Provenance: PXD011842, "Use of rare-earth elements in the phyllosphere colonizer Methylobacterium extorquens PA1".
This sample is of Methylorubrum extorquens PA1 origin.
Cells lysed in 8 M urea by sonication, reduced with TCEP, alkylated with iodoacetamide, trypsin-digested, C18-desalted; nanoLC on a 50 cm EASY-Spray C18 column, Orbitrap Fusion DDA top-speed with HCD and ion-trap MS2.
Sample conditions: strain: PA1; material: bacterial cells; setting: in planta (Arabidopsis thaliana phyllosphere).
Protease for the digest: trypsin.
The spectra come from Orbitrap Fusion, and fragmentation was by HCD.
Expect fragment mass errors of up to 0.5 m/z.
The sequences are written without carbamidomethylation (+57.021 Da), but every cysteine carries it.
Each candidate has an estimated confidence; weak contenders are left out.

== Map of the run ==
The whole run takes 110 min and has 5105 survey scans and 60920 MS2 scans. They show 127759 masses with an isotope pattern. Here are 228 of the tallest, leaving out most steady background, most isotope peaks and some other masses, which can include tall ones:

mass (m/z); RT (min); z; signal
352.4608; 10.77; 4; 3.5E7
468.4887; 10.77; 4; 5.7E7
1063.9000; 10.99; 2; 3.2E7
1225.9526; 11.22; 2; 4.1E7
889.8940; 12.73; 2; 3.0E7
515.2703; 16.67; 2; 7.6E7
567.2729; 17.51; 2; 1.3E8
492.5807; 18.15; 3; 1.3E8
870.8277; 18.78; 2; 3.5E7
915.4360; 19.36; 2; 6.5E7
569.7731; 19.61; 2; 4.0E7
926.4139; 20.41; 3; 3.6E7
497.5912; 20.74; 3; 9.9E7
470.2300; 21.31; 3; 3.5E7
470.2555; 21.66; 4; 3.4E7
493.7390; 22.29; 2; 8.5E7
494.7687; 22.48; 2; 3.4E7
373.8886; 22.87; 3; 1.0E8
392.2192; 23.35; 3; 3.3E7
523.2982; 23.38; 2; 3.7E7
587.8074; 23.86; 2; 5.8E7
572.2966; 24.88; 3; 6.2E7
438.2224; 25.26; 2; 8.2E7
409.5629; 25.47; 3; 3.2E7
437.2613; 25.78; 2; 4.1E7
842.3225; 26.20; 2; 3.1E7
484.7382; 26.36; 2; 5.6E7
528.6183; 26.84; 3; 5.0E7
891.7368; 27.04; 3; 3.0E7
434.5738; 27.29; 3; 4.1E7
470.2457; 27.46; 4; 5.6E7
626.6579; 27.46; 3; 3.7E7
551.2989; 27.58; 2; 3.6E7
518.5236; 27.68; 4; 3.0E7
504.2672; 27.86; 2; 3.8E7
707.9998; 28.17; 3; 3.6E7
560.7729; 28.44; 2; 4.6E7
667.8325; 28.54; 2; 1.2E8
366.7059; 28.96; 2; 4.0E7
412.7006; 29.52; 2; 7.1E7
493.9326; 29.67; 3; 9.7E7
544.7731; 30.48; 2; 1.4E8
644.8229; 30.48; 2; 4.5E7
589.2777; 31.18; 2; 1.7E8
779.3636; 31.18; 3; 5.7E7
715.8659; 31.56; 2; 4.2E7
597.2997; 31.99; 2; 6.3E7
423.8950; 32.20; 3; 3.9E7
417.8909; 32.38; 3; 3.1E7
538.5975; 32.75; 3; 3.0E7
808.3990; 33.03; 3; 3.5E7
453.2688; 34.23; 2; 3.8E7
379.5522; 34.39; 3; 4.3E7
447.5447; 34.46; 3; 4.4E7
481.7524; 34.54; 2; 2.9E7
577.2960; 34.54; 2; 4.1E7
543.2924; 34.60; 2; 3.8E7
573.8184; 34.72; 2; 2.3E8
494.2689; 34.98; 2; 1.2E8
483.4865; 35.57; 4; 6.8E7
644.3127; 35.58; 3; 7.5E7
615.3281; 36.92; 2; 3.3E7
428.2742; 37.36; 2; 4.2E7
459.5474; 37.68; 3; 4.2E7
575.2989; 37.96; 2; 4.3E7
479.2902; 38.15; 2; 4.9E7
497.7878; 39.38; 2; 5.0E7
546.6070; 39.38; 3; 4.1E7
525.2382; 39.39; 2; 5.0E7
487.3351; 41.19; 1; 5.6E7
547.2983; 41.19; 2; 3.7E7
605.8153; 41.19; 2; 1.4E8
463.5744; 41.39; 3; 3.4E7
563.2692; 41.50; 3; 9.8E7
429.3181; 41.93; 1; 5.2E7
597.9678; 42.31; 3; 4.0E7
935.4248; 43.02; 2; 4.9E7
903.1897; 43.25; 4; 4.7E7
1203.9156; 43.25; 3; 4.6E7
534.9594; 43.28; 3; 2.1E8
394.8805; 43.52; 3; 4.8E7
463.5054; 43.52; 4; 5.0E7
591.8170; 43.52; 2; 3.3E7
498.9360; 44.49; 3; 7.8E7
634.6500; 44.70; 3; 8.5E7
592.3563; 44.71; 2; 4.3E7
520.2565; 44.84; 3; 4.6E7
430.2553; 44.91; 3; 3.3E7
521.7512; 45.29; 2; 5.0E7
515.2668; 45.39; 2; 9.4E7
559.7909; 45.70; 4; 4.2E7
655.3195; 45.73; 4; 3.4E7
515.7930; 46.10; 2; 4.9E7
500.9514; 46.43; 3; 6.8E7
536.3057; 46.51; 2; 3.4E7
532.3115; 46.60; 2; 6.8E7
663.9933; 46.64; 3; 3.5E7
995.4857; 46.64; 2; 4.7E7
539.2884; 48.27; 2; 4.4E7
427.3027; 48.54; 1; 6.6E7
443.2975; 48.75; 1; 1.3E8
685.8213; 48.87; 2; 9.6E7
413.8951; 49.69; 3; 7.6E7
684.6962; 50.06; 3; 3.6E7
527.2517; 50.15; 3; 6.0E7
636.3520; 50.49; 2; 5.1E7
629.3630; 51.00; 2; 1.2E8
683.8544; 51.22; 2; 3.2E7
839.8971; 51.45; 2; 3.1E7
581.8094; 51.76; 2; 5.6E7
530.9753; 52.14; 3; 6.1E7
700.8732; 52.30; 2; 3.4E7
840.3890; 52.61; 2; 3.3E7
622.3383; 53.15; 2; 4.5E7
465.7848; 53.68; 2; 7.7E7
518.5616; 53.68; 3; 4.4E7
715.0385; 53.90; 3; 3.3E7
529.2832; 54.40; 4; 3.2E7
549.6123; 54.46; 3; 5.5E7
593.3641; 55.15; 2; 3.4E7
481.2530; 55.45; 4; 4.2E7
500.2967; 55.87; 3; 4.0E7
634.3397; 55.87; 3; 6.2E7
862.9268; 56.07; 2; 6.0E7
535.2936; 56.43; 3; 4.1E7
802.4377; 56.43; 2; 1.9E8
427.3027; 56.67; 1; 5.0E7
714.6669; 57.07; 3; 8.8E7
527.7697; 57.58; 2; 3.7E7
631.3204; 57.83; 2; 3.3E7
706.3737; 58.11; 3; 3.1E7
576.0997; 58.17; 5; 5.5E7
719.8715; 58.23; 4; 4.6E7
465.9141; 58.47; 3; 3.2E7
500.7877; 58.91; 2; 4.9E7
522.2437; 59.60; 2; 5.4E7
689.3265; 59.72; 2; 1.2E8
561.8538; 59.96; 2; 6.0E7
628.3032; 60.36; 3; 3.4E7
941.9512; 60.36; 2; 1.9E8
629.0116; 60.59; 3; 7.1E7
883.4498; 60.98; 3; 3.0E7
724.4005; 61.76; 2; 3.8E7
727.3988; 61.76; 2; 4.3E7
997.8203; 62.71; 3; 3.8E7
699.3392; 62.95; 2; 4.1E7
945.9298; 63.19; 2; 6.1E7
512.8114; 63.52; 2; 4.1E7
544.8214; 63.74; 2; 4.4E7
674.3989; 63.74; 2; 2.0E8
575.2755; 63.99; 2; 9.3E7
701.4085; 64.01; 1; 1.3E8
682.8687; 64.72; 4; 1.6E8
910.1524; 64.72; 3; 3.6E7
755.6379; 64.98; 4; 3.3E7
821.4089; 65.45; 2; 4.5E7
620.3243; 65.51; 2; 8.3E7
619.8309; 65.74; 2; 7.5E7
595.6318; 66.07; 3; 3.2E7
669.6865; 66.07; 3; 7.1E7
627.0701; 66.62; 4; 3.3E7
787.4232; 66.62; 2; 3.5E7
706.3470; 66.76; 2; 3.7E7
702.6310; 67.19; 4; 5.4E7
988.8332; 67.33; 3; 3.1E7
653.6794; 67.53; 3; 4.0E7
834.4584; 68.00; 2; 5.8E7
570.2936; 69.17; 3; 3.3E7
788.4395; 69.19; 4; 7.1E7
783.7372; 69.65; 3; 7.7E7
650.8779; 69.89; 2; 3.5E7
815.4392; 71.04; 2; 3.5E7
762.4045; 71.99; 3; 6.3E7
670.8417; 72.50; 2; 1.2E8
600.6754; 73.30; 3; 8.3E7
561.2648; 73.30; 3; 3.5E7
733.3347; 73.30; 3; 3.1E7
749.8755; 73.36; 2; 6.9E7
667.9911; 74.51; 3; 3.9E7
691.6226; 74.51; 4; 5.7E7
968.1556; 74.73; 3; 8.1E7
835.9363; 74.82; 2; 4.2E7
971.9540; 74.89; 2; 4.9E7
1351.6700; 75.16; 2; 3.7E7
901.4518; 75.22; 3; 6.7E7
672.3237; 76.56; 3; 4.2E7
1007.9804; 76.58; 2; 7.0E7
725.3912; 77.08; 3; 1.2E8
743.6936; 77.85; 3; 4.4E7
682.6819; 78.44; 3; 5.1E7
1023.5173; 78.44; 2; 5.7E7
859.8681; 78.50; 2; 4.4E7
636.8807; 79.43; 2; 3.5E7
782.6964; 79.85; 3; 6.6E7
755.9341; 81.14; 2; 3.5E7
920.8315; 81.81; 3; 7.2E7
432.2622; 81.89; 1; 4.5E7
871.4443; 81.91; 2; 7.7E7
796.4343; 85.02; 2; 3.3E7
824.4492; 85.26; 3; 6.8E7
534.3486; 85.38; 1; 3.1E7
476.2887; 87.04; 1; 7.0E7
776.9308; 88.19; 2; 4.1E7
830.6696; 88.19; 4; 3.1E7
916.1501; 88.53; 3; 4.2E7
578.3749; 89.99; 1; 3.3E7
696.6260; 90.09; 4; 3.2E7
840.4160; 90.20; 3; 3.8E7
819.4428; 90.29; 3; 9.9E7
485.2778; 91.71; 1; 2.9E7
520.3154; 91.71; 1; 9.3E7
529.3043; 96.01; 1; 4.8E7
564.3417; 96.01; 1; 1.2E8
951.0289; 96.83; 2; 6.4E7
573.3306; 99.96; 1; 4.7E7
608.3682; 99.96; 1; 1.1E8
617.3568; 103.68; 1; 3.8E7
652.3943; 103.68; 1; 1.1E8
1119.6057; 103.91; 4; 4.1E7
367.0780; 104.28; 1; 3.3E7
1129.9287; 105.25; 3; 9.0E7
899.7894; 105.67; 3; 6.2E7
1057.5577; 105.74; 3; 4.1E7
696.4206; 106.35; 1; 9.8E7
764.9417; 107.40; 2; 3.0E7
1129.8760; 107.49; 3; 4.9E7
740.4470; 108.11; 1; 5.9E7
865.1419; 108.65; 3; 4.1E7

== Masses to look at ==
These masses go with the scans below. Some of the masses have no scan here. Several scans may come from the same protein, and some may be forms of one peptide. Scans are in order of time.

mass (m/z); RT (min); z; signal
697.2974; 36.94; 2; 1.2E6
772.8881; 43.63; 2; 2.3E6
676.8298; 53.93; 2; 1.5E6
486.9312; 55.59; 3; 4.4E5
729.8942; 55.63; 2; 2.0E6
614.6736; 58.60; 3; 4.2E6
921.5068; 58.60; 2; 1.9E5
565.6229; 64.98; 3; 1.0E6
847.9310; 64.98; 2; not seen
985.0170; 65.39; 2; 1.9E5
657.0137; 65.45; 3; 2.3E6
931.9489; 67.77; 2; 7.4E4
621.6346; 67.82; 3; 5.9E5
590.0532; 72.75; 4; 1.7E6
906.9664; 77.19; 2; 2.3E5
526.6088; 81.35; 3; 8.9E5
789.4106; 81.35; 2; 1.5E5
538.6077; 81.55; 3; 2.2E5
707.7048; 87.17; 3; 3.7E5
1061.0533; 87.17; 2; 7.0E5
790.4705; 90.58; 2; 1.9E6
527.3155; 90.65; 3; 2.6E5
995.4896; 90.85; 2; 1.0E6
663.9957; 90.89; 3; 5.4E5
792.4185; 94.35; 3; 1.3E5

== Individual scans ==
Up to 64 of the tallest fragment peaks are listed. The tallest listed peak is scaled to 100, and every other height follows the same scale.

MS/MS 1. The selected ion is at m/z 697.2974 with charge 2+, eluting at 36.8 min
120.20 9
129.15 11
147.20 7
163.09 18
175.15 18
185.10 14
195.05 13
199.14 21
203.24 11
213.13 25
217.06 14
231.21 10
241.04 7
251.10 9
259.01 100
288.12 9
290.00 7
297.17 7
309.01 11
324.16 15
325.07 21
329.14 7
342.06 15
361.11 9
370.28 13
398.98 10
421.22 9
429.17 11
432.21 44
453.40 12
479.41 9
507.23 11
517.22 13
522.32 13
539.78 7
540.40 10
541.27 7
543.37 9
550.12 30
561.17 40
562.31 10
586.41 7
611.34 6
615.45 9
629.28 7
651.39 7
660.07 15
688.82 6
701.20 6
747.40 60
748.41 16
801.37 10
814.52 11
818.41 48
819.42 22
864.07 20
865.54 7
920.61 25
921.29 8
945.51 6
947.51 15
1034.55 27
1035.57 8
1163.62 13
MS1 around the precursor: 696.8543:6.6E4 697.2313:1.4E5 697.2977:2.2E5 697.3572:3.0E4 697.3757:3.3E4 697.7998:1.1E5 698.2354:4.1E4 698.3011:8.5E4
Peptide call: ETESEAWEAADR
Confidence: almost certain
Alternatives: none found
From: Alkanesulfonate monooxygenase (ssuD, B7KX11, Methylorubrum extorquens)
Ion assignments:
175.15 y1 +R
361.11 y3 +AD
432.21 y4 +A
561.17 y5 +E
747.40 y6 +W
818.41 y7 +A
947.51 y8 +E
1034.55 y9 +S
1163.62 y10 +E
231.21 b2 +ET
543.37 y5-18
801.37 y7-17
213.13 b2-18
429.17 b4-18
629.28 b6-18
203.24 a2
562.31 y5 isotope
748.41 y6 isotope
819.42 y7 isotope
1035.57 y9 isotope

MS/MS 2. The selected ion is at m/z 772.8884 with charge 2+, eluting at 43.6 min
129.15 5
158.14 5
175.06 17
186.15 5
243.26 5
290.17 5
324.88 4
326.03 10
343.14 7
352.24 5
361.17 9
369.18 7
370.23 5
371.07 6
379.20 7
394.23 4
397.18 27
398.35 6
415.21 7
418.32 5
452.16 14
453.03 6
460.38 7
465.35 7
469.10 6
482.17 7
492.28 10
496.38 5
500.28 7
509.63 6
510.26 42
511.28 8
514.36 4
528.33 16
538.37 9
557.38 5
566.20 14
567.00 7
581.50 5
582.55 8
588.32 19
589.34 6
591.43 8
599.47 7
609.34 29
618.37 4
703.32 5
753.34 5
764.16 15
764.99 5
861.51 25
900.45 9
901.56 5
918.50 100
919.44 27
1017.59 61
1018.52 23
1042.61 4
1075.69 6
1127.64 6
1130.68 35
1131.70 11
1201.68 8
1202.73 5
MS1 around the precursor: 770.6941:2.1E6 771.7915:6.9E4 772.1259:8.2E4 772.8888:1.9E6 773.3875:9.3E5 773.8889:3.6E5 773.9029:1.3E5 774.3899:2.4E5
Peptide call: GGAGTALVGSADQVADR
Confidence: almost certain
Alternatives: none found
From: Alkanesulfonate monooxygenase (ssuD, B7KX11, Methylorubrum extorquens)
Ion assignments:
175.06 y1 +R
290.17 y2 +D
361.17 y3 +A
460.38 y4 +V
588.32 y5 +Q
703.32 y6 +D
861.51 y8 +SA
918.50 y9 +G
1017.59 y10 +V
1130.68 y11 +L
566.20 y11^2
1201.68 y12 +A
186.15 b3 +GGA
243.26 b4 +G
415.21 b6 +TA
528.33 b7 +L
343.14 y3-18
900.45 y9-18
397.18 b6-18
510.26 b7-18
609.34 b8-18
599.47 a8
764.16 prec-18^2
398.35 b6-18 isotope
589.34 y5 isotope
901.56 y9-18 isotope
919.44 y9 isotope
1018.52 y10 isotope
1131.70 y11 isotope
1202.73 y12 isotope

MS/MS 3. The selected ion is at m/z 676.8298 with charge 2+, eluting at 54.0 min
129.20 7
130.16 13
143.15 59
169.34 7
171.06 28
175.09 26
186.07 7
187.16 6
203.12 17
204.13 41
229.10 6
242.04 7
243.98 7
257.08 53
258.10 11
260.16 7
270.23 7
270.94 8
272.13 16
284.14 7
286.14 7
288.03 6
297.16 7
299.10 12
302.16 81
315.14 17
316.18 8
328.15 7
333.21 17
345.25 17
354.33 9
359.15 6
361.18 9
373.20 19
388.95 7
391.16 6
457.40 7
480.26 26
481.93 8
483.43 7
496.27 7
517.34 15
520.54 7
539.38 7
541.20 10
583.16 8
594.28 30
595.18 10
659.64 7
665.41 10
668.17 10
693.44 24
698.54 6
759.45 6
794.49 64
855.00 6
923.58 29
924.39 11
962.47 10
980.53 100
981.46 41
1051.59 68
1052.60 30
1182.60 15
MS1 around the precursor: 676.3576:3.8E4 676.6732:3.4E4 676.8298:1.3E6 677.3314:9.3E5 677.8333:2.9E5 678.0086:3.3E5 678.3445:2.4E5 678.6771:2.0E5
Peptide call: GLMAGETVNFEGK
Confidence: almost certain
Alternatives: none found
From: Alkanesulfonate monooxygenase (ssuD, B7KX11, Methylorubrum extorquens)
Ion assignments:
204.13 y2 +GK
333.21 y3 +E
480.26 y4 +F
594.28 y5 +N
693.44 y6 +V
794.49 y7 +T
923.58 y8 +E
980.53 y9 +G
1051.59 y10 +A
1182.60 y11 +M
171.06 b2 +GL
302.16 b3 +M
373.20 b4 +A
759.45 b8
129.20 y1-18
130.16 y1-17
186.07 y2-18
315.14 y3-18
962.47 y9-18
517.34 y10-18^2
284.14 b3-18
541.20 b6-18
143.15 a2
345.25 a4
668.17 prec-18^2
595.18 y5 isotope
924.39 y8 isotope
981.46 y9 isotope
1052.60 y10 isotope

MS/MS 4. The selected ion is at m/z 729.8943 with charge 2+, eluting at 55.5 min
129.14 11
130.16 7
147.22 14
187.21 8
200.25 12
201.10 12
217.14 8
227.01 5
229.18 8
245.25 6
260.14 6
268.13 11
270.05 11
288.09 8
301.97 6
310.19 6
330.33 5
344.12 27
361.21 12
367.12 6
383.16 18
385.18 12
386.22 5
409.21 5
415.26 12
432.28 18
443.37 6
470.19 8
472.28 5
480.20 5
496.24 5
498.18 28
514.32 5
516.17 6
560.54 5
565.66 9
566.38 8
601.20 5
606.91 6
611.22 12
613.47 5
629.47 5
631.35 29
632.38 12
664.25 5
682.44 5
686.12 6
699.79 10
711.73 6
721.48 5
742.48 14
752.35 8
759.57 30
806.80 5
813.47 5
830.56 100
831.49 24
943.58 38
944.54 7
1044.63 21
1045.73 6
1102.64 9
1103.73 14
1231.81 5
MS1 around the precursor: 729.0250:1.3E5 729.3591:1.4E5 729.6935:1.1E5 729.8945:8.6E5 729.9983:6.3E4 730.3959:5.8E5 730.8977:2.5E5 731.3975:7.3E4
Peptide call: LDDATIAQAQATLK
Confidence: almost certain
Alternatives: none found
From: Alkanesulfonate monooxygenase (ssuD, B7KX11, Methylorubrum extorquens)
Ion assignments:
147.22 y1 +K
260.14 y2 +L
361.21 y3 +T
432.28 y4 +A
560.54 y5 +Q
631.35 y6 +A
759.57 y7 +Q
830.56 y8 +A
943.58 y9 +I
472.28 y9^2
1044.63 y10 +T
229.18 b2 +LD
344.12 b3 +D
415.26 b4 +A
516.17 b5 +T
629.47 b6 +I
129.14 y1-18
613.47 y6-18
742.48 y7-17
813.47 y8-17
498.18 b5-18
611.22 b6-18
682.44 b7-18
601.20 a6
632.38 y6 isotope
831.49 y8 isotope
944.54 y9 isotope
1045.73 y10 isotope

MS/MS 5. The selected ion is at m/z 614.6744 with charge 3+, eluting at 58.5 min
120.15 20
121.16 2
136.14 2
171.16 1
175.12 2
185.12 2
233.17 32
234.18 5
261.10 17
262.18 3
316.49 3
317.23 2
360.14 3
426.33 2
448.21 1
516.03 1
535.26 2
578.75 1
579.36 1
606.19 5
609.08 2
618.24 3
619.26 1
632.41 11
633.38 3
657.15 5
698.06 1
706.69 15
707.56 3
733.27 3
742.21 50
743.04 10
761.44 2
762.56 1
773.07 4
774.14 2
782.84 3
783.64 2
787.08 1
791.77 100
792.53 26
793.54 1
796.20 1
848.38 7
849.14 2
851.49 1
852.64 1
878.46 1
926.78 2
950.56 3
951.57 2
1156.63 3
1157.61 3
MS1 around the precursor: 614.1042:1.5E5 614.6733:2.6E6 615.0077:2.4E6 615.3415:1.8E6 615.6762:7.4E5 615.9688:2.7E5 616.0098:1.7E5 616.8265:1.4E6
Peptide call: FLVAVRPGLQEPSMAAR
Confidence: almost certain
Alternatives: none found
From: Alkanesulfonate monooxygenase (ssuD, B7KX11, Methylorubrum extorquens)
Ion assignments:
175.12 y1 +R
317.23 y3 +AA
632.41 y6 +PSM
761.44 y7 +E
1156.63 y11
657.15 y12^2 +R
706.69 y13^2 +V
742.21 y14^2 +A
791.77 y15^2 +V
261.10 b2 +FL
360.14 b3 +V
606.19 b11^2
233.17 a2
120.15 immonium F
633.38 y6 isotope
762.56 y7 isotope
1157.61 y11 isotope

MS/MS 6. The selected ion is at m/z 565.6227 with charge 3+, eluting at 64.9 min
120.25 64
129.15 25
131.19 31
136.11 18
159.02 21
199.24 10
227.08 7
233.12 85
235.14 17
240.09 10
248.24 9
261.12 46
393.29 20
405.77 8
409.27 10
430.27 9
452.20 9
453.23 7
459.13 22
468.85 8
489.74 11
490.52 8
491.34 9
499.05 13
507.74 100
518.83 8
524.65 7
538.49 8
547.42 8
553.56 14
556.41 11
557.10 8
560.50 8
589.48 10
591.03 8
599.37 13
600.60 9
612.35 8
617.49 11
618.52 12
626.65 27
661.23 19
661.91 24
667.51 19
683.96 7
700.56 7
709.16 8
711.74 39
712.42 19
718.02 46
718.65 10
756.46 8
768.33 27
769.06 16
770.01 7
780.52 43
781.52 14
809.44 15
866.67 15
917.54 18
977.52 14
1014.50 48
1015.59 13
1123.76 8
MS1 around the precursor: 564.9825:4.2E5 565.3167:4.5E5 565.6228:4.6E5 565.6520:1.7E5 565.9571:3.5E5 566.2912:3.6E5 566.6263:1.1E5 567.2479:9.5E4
Peptide call: FILSGYPHLEEAYR
Confidence: almost certain
Alternatives: none found
From: Alkanesulfonate monooxygenase (ssuD, B7KX11, Methylorubrum extorquens)
Ion assignments:
409.27 y3 +AYR
538.49 y4 +E
667.51 y5 +E
780.52 y6 +L
917.54 y7 +H
1014.50 y8 +P
507.74 y8^2
589.48 y9^2 +Y
718.02 y12^2 +LSG
261.12 b2 +FI
131.19 b2^2
233.12 a2
120.25 immonium F
136.11 immonium Y
781.52 y6 isotope
1015.59 y8 isotope

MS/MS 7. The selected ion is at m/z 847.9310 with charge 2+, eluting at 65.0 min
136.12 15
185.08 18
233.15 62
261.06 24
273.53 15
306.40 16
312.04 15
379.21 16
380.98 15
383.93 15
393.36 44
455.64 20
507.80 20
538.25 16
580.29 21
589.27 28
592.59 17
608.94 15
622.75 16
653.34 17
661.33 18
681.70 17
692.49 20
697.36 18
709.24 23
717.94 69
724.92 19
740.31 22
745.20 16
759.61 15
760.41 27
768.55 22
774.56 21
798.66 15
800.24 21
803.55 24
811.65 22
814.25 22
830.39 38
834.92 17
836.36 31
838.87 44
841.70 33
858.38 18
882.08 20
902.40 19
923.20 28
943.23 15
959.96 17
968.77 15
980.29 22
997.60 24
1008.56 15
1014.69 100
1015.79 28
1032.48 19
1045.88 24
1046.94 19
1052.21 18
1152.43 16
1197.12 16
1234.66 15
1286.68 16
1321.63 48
The same neutral mass as scan 6, at another charge and at about the same time. The peaks in common include scan 6's b2, y4, y8, y8^2, y9^2 and y12^2.
Peptide call: FILSGYPHLEEAYR
Confidence: almost certain
Alternatives: none found
From: Alkanesulfonate monooxygenase (ssuD, B7KX11, Methylorubrum extorquens)
Ion assignments:
538.25 y4
1014.69 y8
507.80 y8^2
589.27 y9^2 +Y
1234.66 y10 +G
1321.63 y11 +S
661.33 y11^2
717.94 y12^2 +L
774.56 y13^2 +I
261.06 b2 +FI
1286.68 b11
760.41 b7-18
233.15 a2
653.34 a6
838.87 prec-18^2
136.12 immonium Y
1015.79 y8 isotope

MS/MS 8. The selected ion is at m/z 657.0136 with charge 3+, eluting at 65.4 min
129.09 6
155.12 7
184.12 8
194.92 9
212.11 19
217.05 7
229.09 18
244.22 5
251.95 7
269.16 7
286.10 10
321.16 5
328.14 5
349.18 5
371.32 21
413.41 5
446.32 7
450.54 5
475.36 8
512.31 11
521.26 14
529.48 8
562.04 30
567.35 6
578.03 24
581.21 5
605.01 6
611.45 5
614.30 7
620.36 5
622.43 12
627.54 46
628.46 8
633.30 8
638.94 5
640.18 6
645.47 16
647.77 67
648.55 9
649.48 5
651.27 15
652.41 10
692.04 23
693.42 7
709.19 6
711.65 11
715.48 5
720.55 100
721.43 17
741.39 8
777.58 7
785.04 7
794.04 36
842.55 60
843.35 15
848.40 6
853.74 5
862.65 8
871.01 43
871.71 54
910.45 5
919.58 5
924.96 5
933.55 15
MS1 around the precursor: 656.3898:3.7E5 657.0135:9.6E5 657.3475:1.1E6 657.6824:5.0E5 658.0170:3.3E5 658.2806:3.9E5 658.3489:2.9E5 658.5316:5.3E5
Peptide call: NNGPFGEVIANDIVPTRR
Confidence: almost certain
Alternatives: none found
From: Alkanesulfonate monooxygenase (ssuD, B7KX11, Methylorubrum extorquens)
Ion assignments:
529.48 y4
741.39 y6 +IV
371.32 y6^2
521.26 y9^2 +AND
578.03 y10^2 +I
627.54 y11^2 +V
692.04 y12^2 +E
720.55 y13^2 +G
794.04 y14^2 +F
842.55 y15^2 +P
562.04 y15^3
871.01 y16^2 +G
229.09 b2 +NN
286.10 b3 +G
611.45 y5-17
212.11 b2-17
269.16 b3-17
910.45 b9-18
651.27 prec-18^3

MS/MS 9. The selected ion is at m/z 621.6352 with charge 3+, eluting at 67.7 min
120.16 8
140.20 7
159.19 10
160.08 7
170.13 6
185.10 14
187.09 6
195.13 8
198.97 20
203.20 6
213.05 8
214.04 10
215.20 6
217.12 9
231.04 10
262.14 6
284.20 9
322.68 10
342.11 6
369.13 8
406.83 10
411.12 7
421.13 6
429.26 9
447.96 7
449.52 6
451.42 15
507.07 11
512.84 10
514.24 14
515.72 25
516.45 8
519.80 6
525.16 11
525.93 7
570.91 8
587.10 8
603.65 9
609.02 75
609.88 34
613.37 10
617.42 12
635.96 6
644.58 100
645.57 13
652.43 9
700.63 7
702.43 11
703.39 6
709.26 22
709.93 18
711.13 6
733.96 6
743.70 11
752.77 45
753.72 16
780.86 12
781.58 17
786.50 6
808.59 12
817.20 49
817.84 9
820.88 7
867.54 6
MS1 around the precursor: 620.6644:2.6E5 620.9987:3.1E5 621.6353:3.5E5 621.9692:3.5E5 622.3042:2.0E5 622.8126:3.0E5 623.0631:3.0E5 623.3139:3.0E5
Peptide call: ETESEAWEAADRLISR
Confidence: almost certain
Alternatives: none found
From: Alkanesulfonate monooxygenase (ssuD, B7KX11, Methylorubrum extorquens)
Ion assignments:
262.14 y2 +SR
322.68 y5^2 +RLI
451.42 y8^2 +AAD
515.72 y9^2 +E
609.02 y10^2 +W
709.26 y12^2 +EA
752.77 y13^2 +S
817.20 y14^2 +E
867.54 y15^2 +T
231.04 b2 +ET
213.05 b2-18
342.11 b3-18
429.26 b4-18
203.20 a2
644.58 y11^2 or y5
159.19 immonium W

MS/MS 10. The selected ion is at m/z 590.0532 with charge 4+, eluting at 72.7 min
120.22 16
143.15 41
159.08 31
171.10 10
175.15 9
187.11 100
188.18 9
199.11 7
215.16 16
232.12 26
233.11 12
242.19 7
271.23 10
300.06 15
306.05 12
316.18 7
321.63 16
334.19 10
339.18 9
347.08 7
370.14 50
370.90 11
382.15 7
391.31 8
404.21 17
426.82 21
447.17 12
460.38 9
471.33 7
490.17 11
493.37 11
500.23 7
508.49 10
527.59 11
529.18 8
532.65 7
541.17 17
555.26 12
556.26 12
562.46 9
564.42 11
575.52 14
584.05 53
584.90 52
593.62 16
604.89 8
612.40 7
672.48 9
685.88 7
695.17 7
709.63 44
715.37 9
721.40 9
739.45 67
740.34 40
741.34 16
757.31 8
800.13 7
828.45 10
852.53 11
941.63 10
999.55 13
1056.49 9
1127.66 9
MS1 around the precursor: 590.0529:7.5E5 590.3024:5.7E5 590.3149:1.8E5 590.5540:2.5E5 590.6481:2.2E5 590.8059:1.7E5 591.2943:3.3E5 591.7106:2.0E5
Peptide call: TIQTDGKTDVLWFLPTHGDGR
Confidence: almost certain
Alternatives: none found
From: Alkanesulfonate monooxygenase (ssuD, B7KX11, Methylorubrum extorquens)
Ion assignments:
175.15 y1 +R
232.12 y2 +G
347.08 y3 +D
404.21 y4 +G
321.63 y6^2 +TH
739.45 y7 +P
370.14 y7^2
852.53 y8 +L
426.82 y8^2
999.55 y9 +F
500.23 y9^2
593.62 y10^2 +W
757.31 y13^2 +DVL
672.48 y18^3
715.37 y19^3 +Q
215.16 b2 +TI
709.63 b19^3
721.40 y7-18
828.45 b8-17
187.11 a2
120.22 immonium F
159.08 immonium W
740.34 y7 isotope

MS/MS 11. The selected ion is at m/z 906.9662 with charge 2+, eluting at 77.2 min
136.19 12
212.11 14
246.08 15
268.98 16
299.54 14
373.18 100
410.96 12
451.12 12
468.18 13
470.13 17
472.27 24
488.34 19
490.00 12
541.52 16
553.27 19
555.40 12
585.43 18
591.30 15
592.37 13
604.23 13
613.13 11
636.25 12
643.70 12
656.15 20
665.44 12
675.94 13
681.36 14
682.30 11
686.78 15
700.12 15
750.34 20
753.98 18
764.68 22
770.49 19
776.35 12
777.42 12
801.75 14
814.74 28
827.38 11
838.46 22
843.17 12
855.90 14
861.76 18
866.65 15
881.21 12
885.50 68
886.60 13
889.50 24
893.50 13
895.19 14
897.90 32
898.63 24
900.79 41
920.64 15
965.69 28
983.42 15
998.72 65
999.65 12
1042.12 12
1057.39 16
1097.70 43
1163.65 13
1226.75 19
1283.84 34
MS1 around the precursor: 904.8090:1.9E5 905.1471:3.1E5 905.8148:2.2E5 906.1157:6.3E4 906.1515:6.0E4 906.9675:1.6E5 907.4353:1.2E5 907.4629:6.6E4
Relative to scan 8, the neutral mass is about 156.10 Da lighter. Shifted by that mass, divided by the ion's charge: that scan's y4 to 373.18 (y3 here), y6 to 585.43 (y5 here), y15^2 to 764.68 (y14^2 here).
Peptide call: NNGPFGEVIANDIVPTR
Confidence: almost certain
Alternatives: none found
From: Alkanesulfonate monooxygenase (ssuD, B7KX11, Methylorubrum extorquens)
Ion assignments:
373.18 y3 +PTR
472.27 y4 +V
585.43 y5 +I
814.74 y7 +ND
885.50 y8 +A
998.72 y9 +I
1097.70 y10 +V
1226.75 y11 +E
1283.84 y12 +G
764.68 y14^2 +PF
212.11 b2-17
897.90 prec-18^2
886.60 y8 isotope

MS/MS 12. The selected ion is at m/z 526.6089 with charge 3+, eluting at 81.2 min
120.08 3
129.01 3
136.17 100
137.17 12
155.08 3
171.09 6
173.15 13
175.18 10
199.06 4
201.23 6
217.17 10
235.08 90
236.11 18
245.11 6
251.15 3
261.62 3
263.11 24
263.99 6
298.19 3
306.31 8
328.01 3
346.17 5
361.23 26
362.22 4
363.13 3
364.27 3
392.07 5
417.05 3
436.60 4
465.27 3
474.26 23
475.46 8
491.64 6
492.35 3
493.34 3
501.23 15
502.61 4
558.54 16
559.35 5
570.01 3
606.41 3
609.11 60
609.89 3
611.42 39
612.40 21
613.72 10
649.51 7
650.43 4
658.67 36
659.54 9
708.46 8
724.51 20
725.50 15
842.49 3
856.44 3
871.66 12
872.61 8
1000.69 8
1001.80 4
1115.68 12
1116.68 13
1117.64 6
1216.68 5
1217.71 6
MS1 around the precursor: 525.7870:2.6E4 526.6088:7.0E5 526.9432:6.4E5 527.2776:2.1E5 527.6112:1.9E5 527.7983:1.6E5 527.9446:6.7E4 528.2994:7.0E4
Peptide call: YVVTDEFLHIWR
Confidence: almost certain
Alternatives: none found
From: Alkanesulfonate monooxygenase (ssuD, B7KX11, Methylorubrum extorquens)
Ion assignments:
175.18 y1 +R
361.23 y2 +W
474.26 y3 +I
611.42 y4 +H
306.31 y4^2
724.51 y5 +L
871.66 y6 +F
436.60 y6^2
1000.69 y7 +E
501.23 y7^2
1115.68 y8 +D
558.54 y8^2
1216.68 y9 +T
609.11 y9^2
658.67 y10^2 +V
263.11 b2 +YV
1217.71 b10
649.51 y10-18^2
245.11 b2-18
235.08 a2
120.08 immonium F
136.17 immonium Y
872.61 y6 isotope
1001.80 y7 isotope

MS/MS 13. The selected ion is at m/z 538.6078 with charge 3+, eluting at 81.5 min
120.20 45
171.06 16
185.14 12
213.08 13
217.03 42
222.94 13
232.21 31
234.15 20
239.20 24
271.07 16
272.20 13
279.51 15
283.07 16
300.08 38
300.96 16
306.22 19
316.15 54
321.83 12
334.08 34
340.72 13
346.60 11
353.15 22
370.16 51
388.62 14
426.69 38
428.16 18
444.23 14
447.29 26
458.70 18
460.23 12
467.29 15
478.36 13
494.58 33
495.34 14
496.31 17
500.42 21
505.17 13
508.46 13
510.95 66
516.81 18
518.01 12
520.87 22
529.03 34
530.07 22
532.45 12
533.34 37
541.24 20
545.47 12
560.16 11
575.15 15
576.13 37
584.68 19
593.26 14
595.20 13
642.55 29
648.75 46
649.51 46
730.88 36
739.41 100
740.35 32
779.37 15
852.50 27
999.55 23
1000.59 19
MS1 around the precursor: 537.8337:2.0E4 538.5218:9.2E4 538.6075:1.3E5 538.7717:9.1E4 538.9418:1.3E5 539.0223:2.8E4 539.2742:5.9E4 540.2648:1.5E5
Against scan 10, the neutral mass is about 743.38 Da lighter. Shared peaks include scan 10's y6^2, y7, y7^2, y8, y8^2, y9, y9^2 and y10^2.
Peptide call: TDVLWFLPTHGDGR
Confidence: almost certain
Alternatives: none found
From: Alkanesulfonate monooxygenase (ssuD, B7KX11, Methylorubrum extorquens)
Ion assignments:
232.21 y2 +GR
541.24 y5 +HGD
321.83 y6^2 +T
739.41 y7 +P
370.16 y7^2
852.50 y8 +L
426.69 y8^2
999.55 y9 +F
500.42 y9^2
334.08 y9^3
593.26 y10^2 +W
217.03 b2 +TD
316.15 b3 +V
120.20 immonium F
740.35 y7 isotope
1000.59 y9 isotope

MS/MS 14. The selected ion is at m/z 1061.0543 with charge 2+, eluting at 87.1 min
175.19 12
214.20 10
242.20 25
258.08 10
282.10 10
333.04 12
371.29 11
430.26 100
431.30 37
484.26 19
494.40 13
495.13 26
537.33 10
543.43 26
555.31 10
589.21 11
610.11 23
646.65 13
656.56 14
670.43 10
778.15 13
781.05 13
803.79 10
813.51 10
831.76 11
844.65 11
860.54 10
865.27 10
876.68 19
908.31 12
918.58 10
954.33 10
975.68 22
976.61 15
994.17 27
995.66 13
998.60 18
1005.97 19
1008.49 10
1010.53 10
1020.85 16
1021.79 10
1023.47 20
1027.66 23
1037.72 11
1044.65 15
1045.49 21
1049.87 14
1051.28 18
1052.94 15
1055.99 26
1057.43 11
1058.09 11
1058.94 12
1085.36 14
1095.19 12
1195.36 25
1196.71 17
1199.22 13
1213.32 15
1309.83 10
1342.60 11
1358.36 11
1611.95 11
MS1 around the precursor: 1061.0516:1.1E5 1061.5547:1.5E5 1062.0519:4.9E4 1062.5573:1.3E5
Peptide call: QIAQAADDLGYYGVLLPTGR
Confidence: almost certain
Alternatives: none found
From: Alkanesulfonate monooxygenase (ssuD, B7KX11, Methylorubrum extorquens)
Ion assignments:
175.19 y1 +R
333.04 y3 +TG
430.26 y4 +P
543.43 y5 +L
656.56 y6 +L
975.68 y9 +YGV
242.20 b2 +QI
813.51 b8
1309.83 b12
494.40 b5-18
495.13 b5-17
484.26 a5
555.31 a6
670.43 a7
214.20 a2 or y2-18
431.30 y4 isotope
976.61 y9 isotope

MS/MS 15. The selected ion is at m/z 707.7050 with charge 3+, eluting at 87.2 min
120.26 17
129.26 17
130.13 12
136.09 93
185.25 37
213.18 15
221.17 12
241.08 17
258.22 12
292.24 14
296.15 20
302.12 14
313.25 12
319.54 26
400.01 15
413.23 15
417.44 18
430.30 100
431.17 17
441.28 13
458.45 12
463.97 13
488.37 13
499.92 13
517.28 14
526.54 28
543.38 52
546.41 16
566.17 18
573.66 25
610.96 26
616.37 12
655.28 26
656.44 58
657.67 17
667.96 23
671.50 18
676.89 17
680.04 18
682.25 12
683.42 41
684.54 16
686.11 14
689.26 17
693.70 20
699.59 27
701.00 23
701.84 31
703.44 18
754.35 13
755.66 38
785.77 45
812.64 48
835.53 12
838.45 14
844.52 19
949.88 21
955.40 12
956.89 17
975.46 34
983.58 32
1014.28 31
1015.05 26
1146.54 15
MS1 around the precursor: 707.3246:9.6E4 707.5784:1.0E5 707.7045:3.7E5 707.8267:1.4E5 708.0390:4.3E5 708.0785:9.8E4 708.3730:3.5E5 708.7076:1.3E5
Same neutral mass as scan 14, at another charge and at about the same time. Recurring here: that scan's y4, y5, y6 and y9.
Peptide call: QIAQAADDLGYYGVLLPTGR
Confidence: almost certain
Alternatives: none found
From: Alkanesulfonate monooxygenase (ssuD, B7KX11, Methylorubrum extorquens)
Ion assignments:
430.30 y4
543.38 y5 +L
656.44 y6 +L
755.66 y7 +V
812.64 y8 +G
975.46 y9 +Y
488.37 y9^2
313.25 b3 +QIA
441.28 b4 +Q
983.58 b10
1146.54 b11 +Y
655.28 b12^2 or y12^2
701.84 prec-18^3
136.09 immonium Y
431.17 y4 isotope

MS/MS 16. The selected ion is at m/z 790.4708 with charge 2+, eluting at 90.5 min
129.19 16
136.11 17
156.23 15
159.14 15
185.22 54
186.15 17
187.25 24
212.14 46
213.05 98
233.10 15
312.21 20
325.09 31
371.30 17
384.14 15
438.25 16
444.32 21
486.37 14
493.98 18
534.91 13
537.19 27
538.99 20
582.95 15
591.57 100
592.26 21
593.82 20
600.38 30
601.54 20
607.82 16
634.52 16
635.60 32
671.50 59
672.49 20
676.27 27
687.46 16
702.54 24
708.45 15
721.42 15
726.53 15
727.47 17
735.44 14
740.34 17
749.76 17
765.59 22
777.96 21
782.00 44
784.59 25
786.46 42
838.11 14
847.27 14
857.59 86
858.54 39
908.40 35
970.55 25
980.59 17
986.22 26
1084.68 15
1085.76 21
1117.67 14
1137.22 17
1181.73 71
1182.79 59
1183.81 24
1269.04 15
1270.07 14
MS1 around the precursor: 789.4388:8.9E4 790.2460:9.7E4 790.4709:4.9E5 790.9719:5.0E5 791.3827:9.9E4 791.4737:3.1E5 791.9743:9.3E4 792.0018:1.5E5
Peptide call: LVVSPNLWAGVGLVR
Confidence: almost certain
Alternatives: none found
From: Alkanesulfonate monooxygenase (ssuD, B7KX11, Methylorubrum extorquens)
Ion assignments:
444.32 y4
600.38 y6 +GV
671.50 y7 +A
857.59 y8 +W
970.55 y9 +L
1084.68 y10 +N
1181.73 y11 +P
591.57 y11^2
213.05 b2 +LV
312.21 b3 +V
980.59 b9
592.26 b6-18
185.22 a2
371.30 a4
159.14 immonium W
672.49 y7 isotope
858.54 y8 isotope
1182.79 y11 isotope

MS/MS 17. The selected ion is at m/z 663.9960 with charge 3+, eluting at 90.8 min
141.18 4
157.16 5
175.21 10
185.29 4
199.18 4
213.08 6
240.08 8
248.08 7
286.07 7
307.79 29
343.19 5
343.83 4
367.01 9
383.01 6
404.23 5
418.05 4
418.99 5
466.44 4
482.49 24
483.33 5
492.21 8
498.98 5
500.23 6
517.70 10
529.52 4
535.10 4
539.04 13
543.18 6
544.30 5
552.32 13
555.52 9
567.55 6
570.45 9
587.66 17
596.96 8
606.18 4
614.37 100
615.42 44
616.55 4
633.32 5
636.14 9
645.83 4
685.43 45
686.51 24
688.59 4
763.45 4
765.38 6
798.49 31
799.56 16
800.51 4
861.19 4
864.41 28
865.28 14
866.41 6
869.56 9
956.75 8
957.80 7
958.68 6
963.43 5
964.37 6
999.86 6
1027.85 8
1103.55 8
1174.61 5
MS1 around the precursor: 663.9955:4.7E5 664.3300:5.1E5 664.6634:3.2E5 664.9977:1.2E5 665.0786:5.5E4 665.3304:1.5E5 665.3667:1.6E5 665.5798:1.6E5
Peptide call: SCEDSWVVASALAPLTQR
Confidence: almost certain
Alternatives: none found
From: Alkanesulfonate monooxygenase (ssuD, B7KX11, Methylorubrum extorquens)
Ion assignments:
175.21 y1 +R
404.23 y3 +TQ
614.37 y5 +PL
307.79 y5^2
685.43 y6 +A
798.49 y7 +L
869.56 y8 +A
956.75 y9 +S
1027.85 y10 +A
248.08 b2 +SC
492.21 b4 +ED
765.38 b6 +SW
864.41 b7 +V
963.43 b8 +V
482.49 b8^2
517.70 b9^2 +A
596.96 b11^2 +SA
157.16 y1-18
1103.55 b10-18
552.32 b10-18^2
1174.61 b11-18
615.42 y5 isotope
686.51 y6 isotope
799.56 y7 isotope
865.28 b7 isotope

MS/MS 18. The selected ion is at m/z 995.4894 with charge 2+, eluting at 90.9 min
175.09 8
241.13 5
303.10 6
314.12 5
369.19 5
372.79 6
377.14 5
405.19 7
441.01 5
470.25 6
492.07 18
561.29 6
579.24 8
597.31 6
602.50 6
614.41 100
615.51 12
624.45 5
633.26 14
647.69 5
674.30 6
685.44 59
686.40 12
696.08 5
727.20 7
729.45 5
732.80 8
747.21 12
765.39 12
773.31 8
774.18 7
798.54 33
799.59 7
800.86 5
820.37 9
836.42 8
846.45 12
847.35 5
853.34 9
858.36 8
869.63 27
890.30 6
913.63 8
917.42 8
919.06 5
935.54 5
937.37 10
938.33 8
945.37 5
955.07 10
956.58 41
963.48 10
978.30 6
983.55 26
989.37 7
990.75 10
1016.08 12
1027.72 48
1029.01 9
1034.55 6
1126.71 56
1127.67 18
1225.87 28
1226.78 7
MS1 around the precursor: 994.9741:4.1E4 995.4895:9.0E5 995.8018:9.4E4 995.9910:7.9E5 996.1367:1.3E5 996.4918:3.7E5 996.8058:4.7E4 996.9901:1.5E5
Same neutral mass as scan 17, at another charge and at about the same time. Recurring here: scan 17's b8, y1, y5, y6, y7, y8, y9 and y10.
Peptide call: SCEDSWVVASALAPLTQR
Confidence: almost certain
Alternatives: none found
From: Alkanesulfonate monooxygenase (ssuD, B7KX11, Methylorubrum extorquens)
Ion assignments:
175.09 y1 +R
303.10 y2 +Q
614.41 y5 +PLT
685.44 y6 +A
798.54 y7 +L
869.63 y8 +A
956.58 y9 +S
1027.72 y10 +A
1126.71 y11 +V
1225.87 y12 +V
377.14 b3 +SCE
492.07 b4 +D
579.24 b5 +S
765.39 b6 +W
963.48 b8 +VV
1034.55 b9 +A
597.31 y5-17
561.29 b5-18
747.21 b6-18
846.45 b7-18
945.37 b8-18
836.42 a7
935.54 a8
615.51 y5 isotope
686.40 y6 isotope
799.59 y7 isotope
1127.67 y11 isotope
1226.78 y12 isotope

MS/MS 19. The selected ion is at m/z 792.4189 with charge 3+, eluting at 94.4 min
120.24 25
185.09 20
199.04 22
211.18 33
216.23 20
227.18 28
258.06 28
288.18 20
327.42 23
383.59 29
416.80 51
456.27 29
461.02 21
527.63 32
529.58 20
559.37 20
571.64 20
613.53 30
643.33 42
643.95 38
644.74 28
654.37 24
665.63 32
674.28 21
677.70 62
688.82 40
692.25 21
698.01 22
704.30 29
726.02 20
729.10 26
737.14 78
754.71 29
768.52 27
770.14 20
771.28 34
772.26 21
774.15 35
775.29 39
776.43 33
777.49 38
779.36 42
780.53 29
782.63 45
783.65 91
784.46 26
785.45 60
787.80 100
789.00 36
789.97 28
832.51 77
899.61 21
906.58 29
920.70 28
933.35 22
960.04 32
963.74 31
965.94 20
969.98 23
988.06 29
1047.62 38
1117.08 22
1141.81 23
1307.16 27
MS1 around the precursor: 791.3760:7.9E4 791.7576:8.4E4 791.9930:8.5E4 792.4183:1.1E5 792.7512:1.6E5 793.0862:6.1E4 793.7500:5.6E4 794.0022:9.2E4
Peptide call: no peptide assigned

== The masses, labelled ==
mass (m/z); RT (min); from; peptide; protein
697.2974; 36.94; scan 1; ETESEAWEAADR; ssuD
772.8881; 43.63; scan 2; GGAGTALVGSADQVADR; ssuD
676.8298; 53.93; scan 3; GLMAGETVNFEGK; ssuD
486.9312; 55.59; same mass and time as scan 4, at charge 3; LDDATIAQAQATLK; ssuD
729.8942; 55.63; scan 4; LDDATIAQAQATLK; ssuD
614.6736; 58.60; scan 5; FLVAVRPGLQEPSMAAR; ssuD
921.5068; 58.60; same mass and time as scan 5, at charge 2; FLVAVRPGLQEPSMAAR; ssuD
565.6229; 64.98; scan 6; FILSGYPHLEEAYR; ssuD
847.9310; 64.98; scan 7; FILSGYPHLEEAYR; ssuD
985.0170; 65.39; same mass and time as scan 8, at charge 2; NNGPFGEVIANDIVPTRR; ssuD
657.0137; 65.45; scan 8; NNGPFGEVIANDIVPTRR; ssuD
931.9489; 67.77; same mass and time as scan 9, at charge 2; ETESEAWEAADRLISR; ssuD
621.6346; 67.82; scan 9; ETESEAWEAADRLISR; ssuD
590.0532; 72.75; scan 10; TIQTDGKTDVLWFLPTHGDGR; ssuD
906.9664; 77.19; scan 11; NNGPFGEVIANDIVPTR; ssuD
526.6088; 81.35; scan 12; YVVTDEFLHIWR; ssuD
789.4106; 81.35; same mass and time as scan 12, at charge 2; YVVTDEFLHIWR; ssuD
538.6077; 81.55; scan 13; TDVLWFLPTHGDGR; ssuD
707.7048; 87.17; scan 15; QIAQAADDLGYYGVLLPTGR; ssuD
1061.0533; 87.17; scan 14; QIAQAADDLGYYGVLLPTGR; ssuD
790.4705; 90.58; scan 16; LVVSPNLWAGVGLVR; ssuD
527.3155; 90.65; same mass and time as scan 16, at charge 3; LVVSPNLWAGVGLVR; ssuD
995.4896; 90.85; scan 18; SCEDSWVVASALAPLTQR; ssuD
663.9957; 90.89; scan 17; SCEDSWVVASALAPLTQR; ssuD
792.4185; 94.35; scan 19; unassigned; -

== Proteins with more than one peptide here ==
- Scans 1, 2, 3, 4, 5, 6, 7, 8, 9, 10, 11, 12, 13, 14, 15, 16, 17 and 18: 15 peptides of Alkanesulfonate monooxygenase (ssuD, B7KX11, Methylorubrum extorquens). These scans cover residues 2-22, 40-77, 80-96, 135-159, 240-269, 290-321, 333-346 and 370-387 of its 391 residues.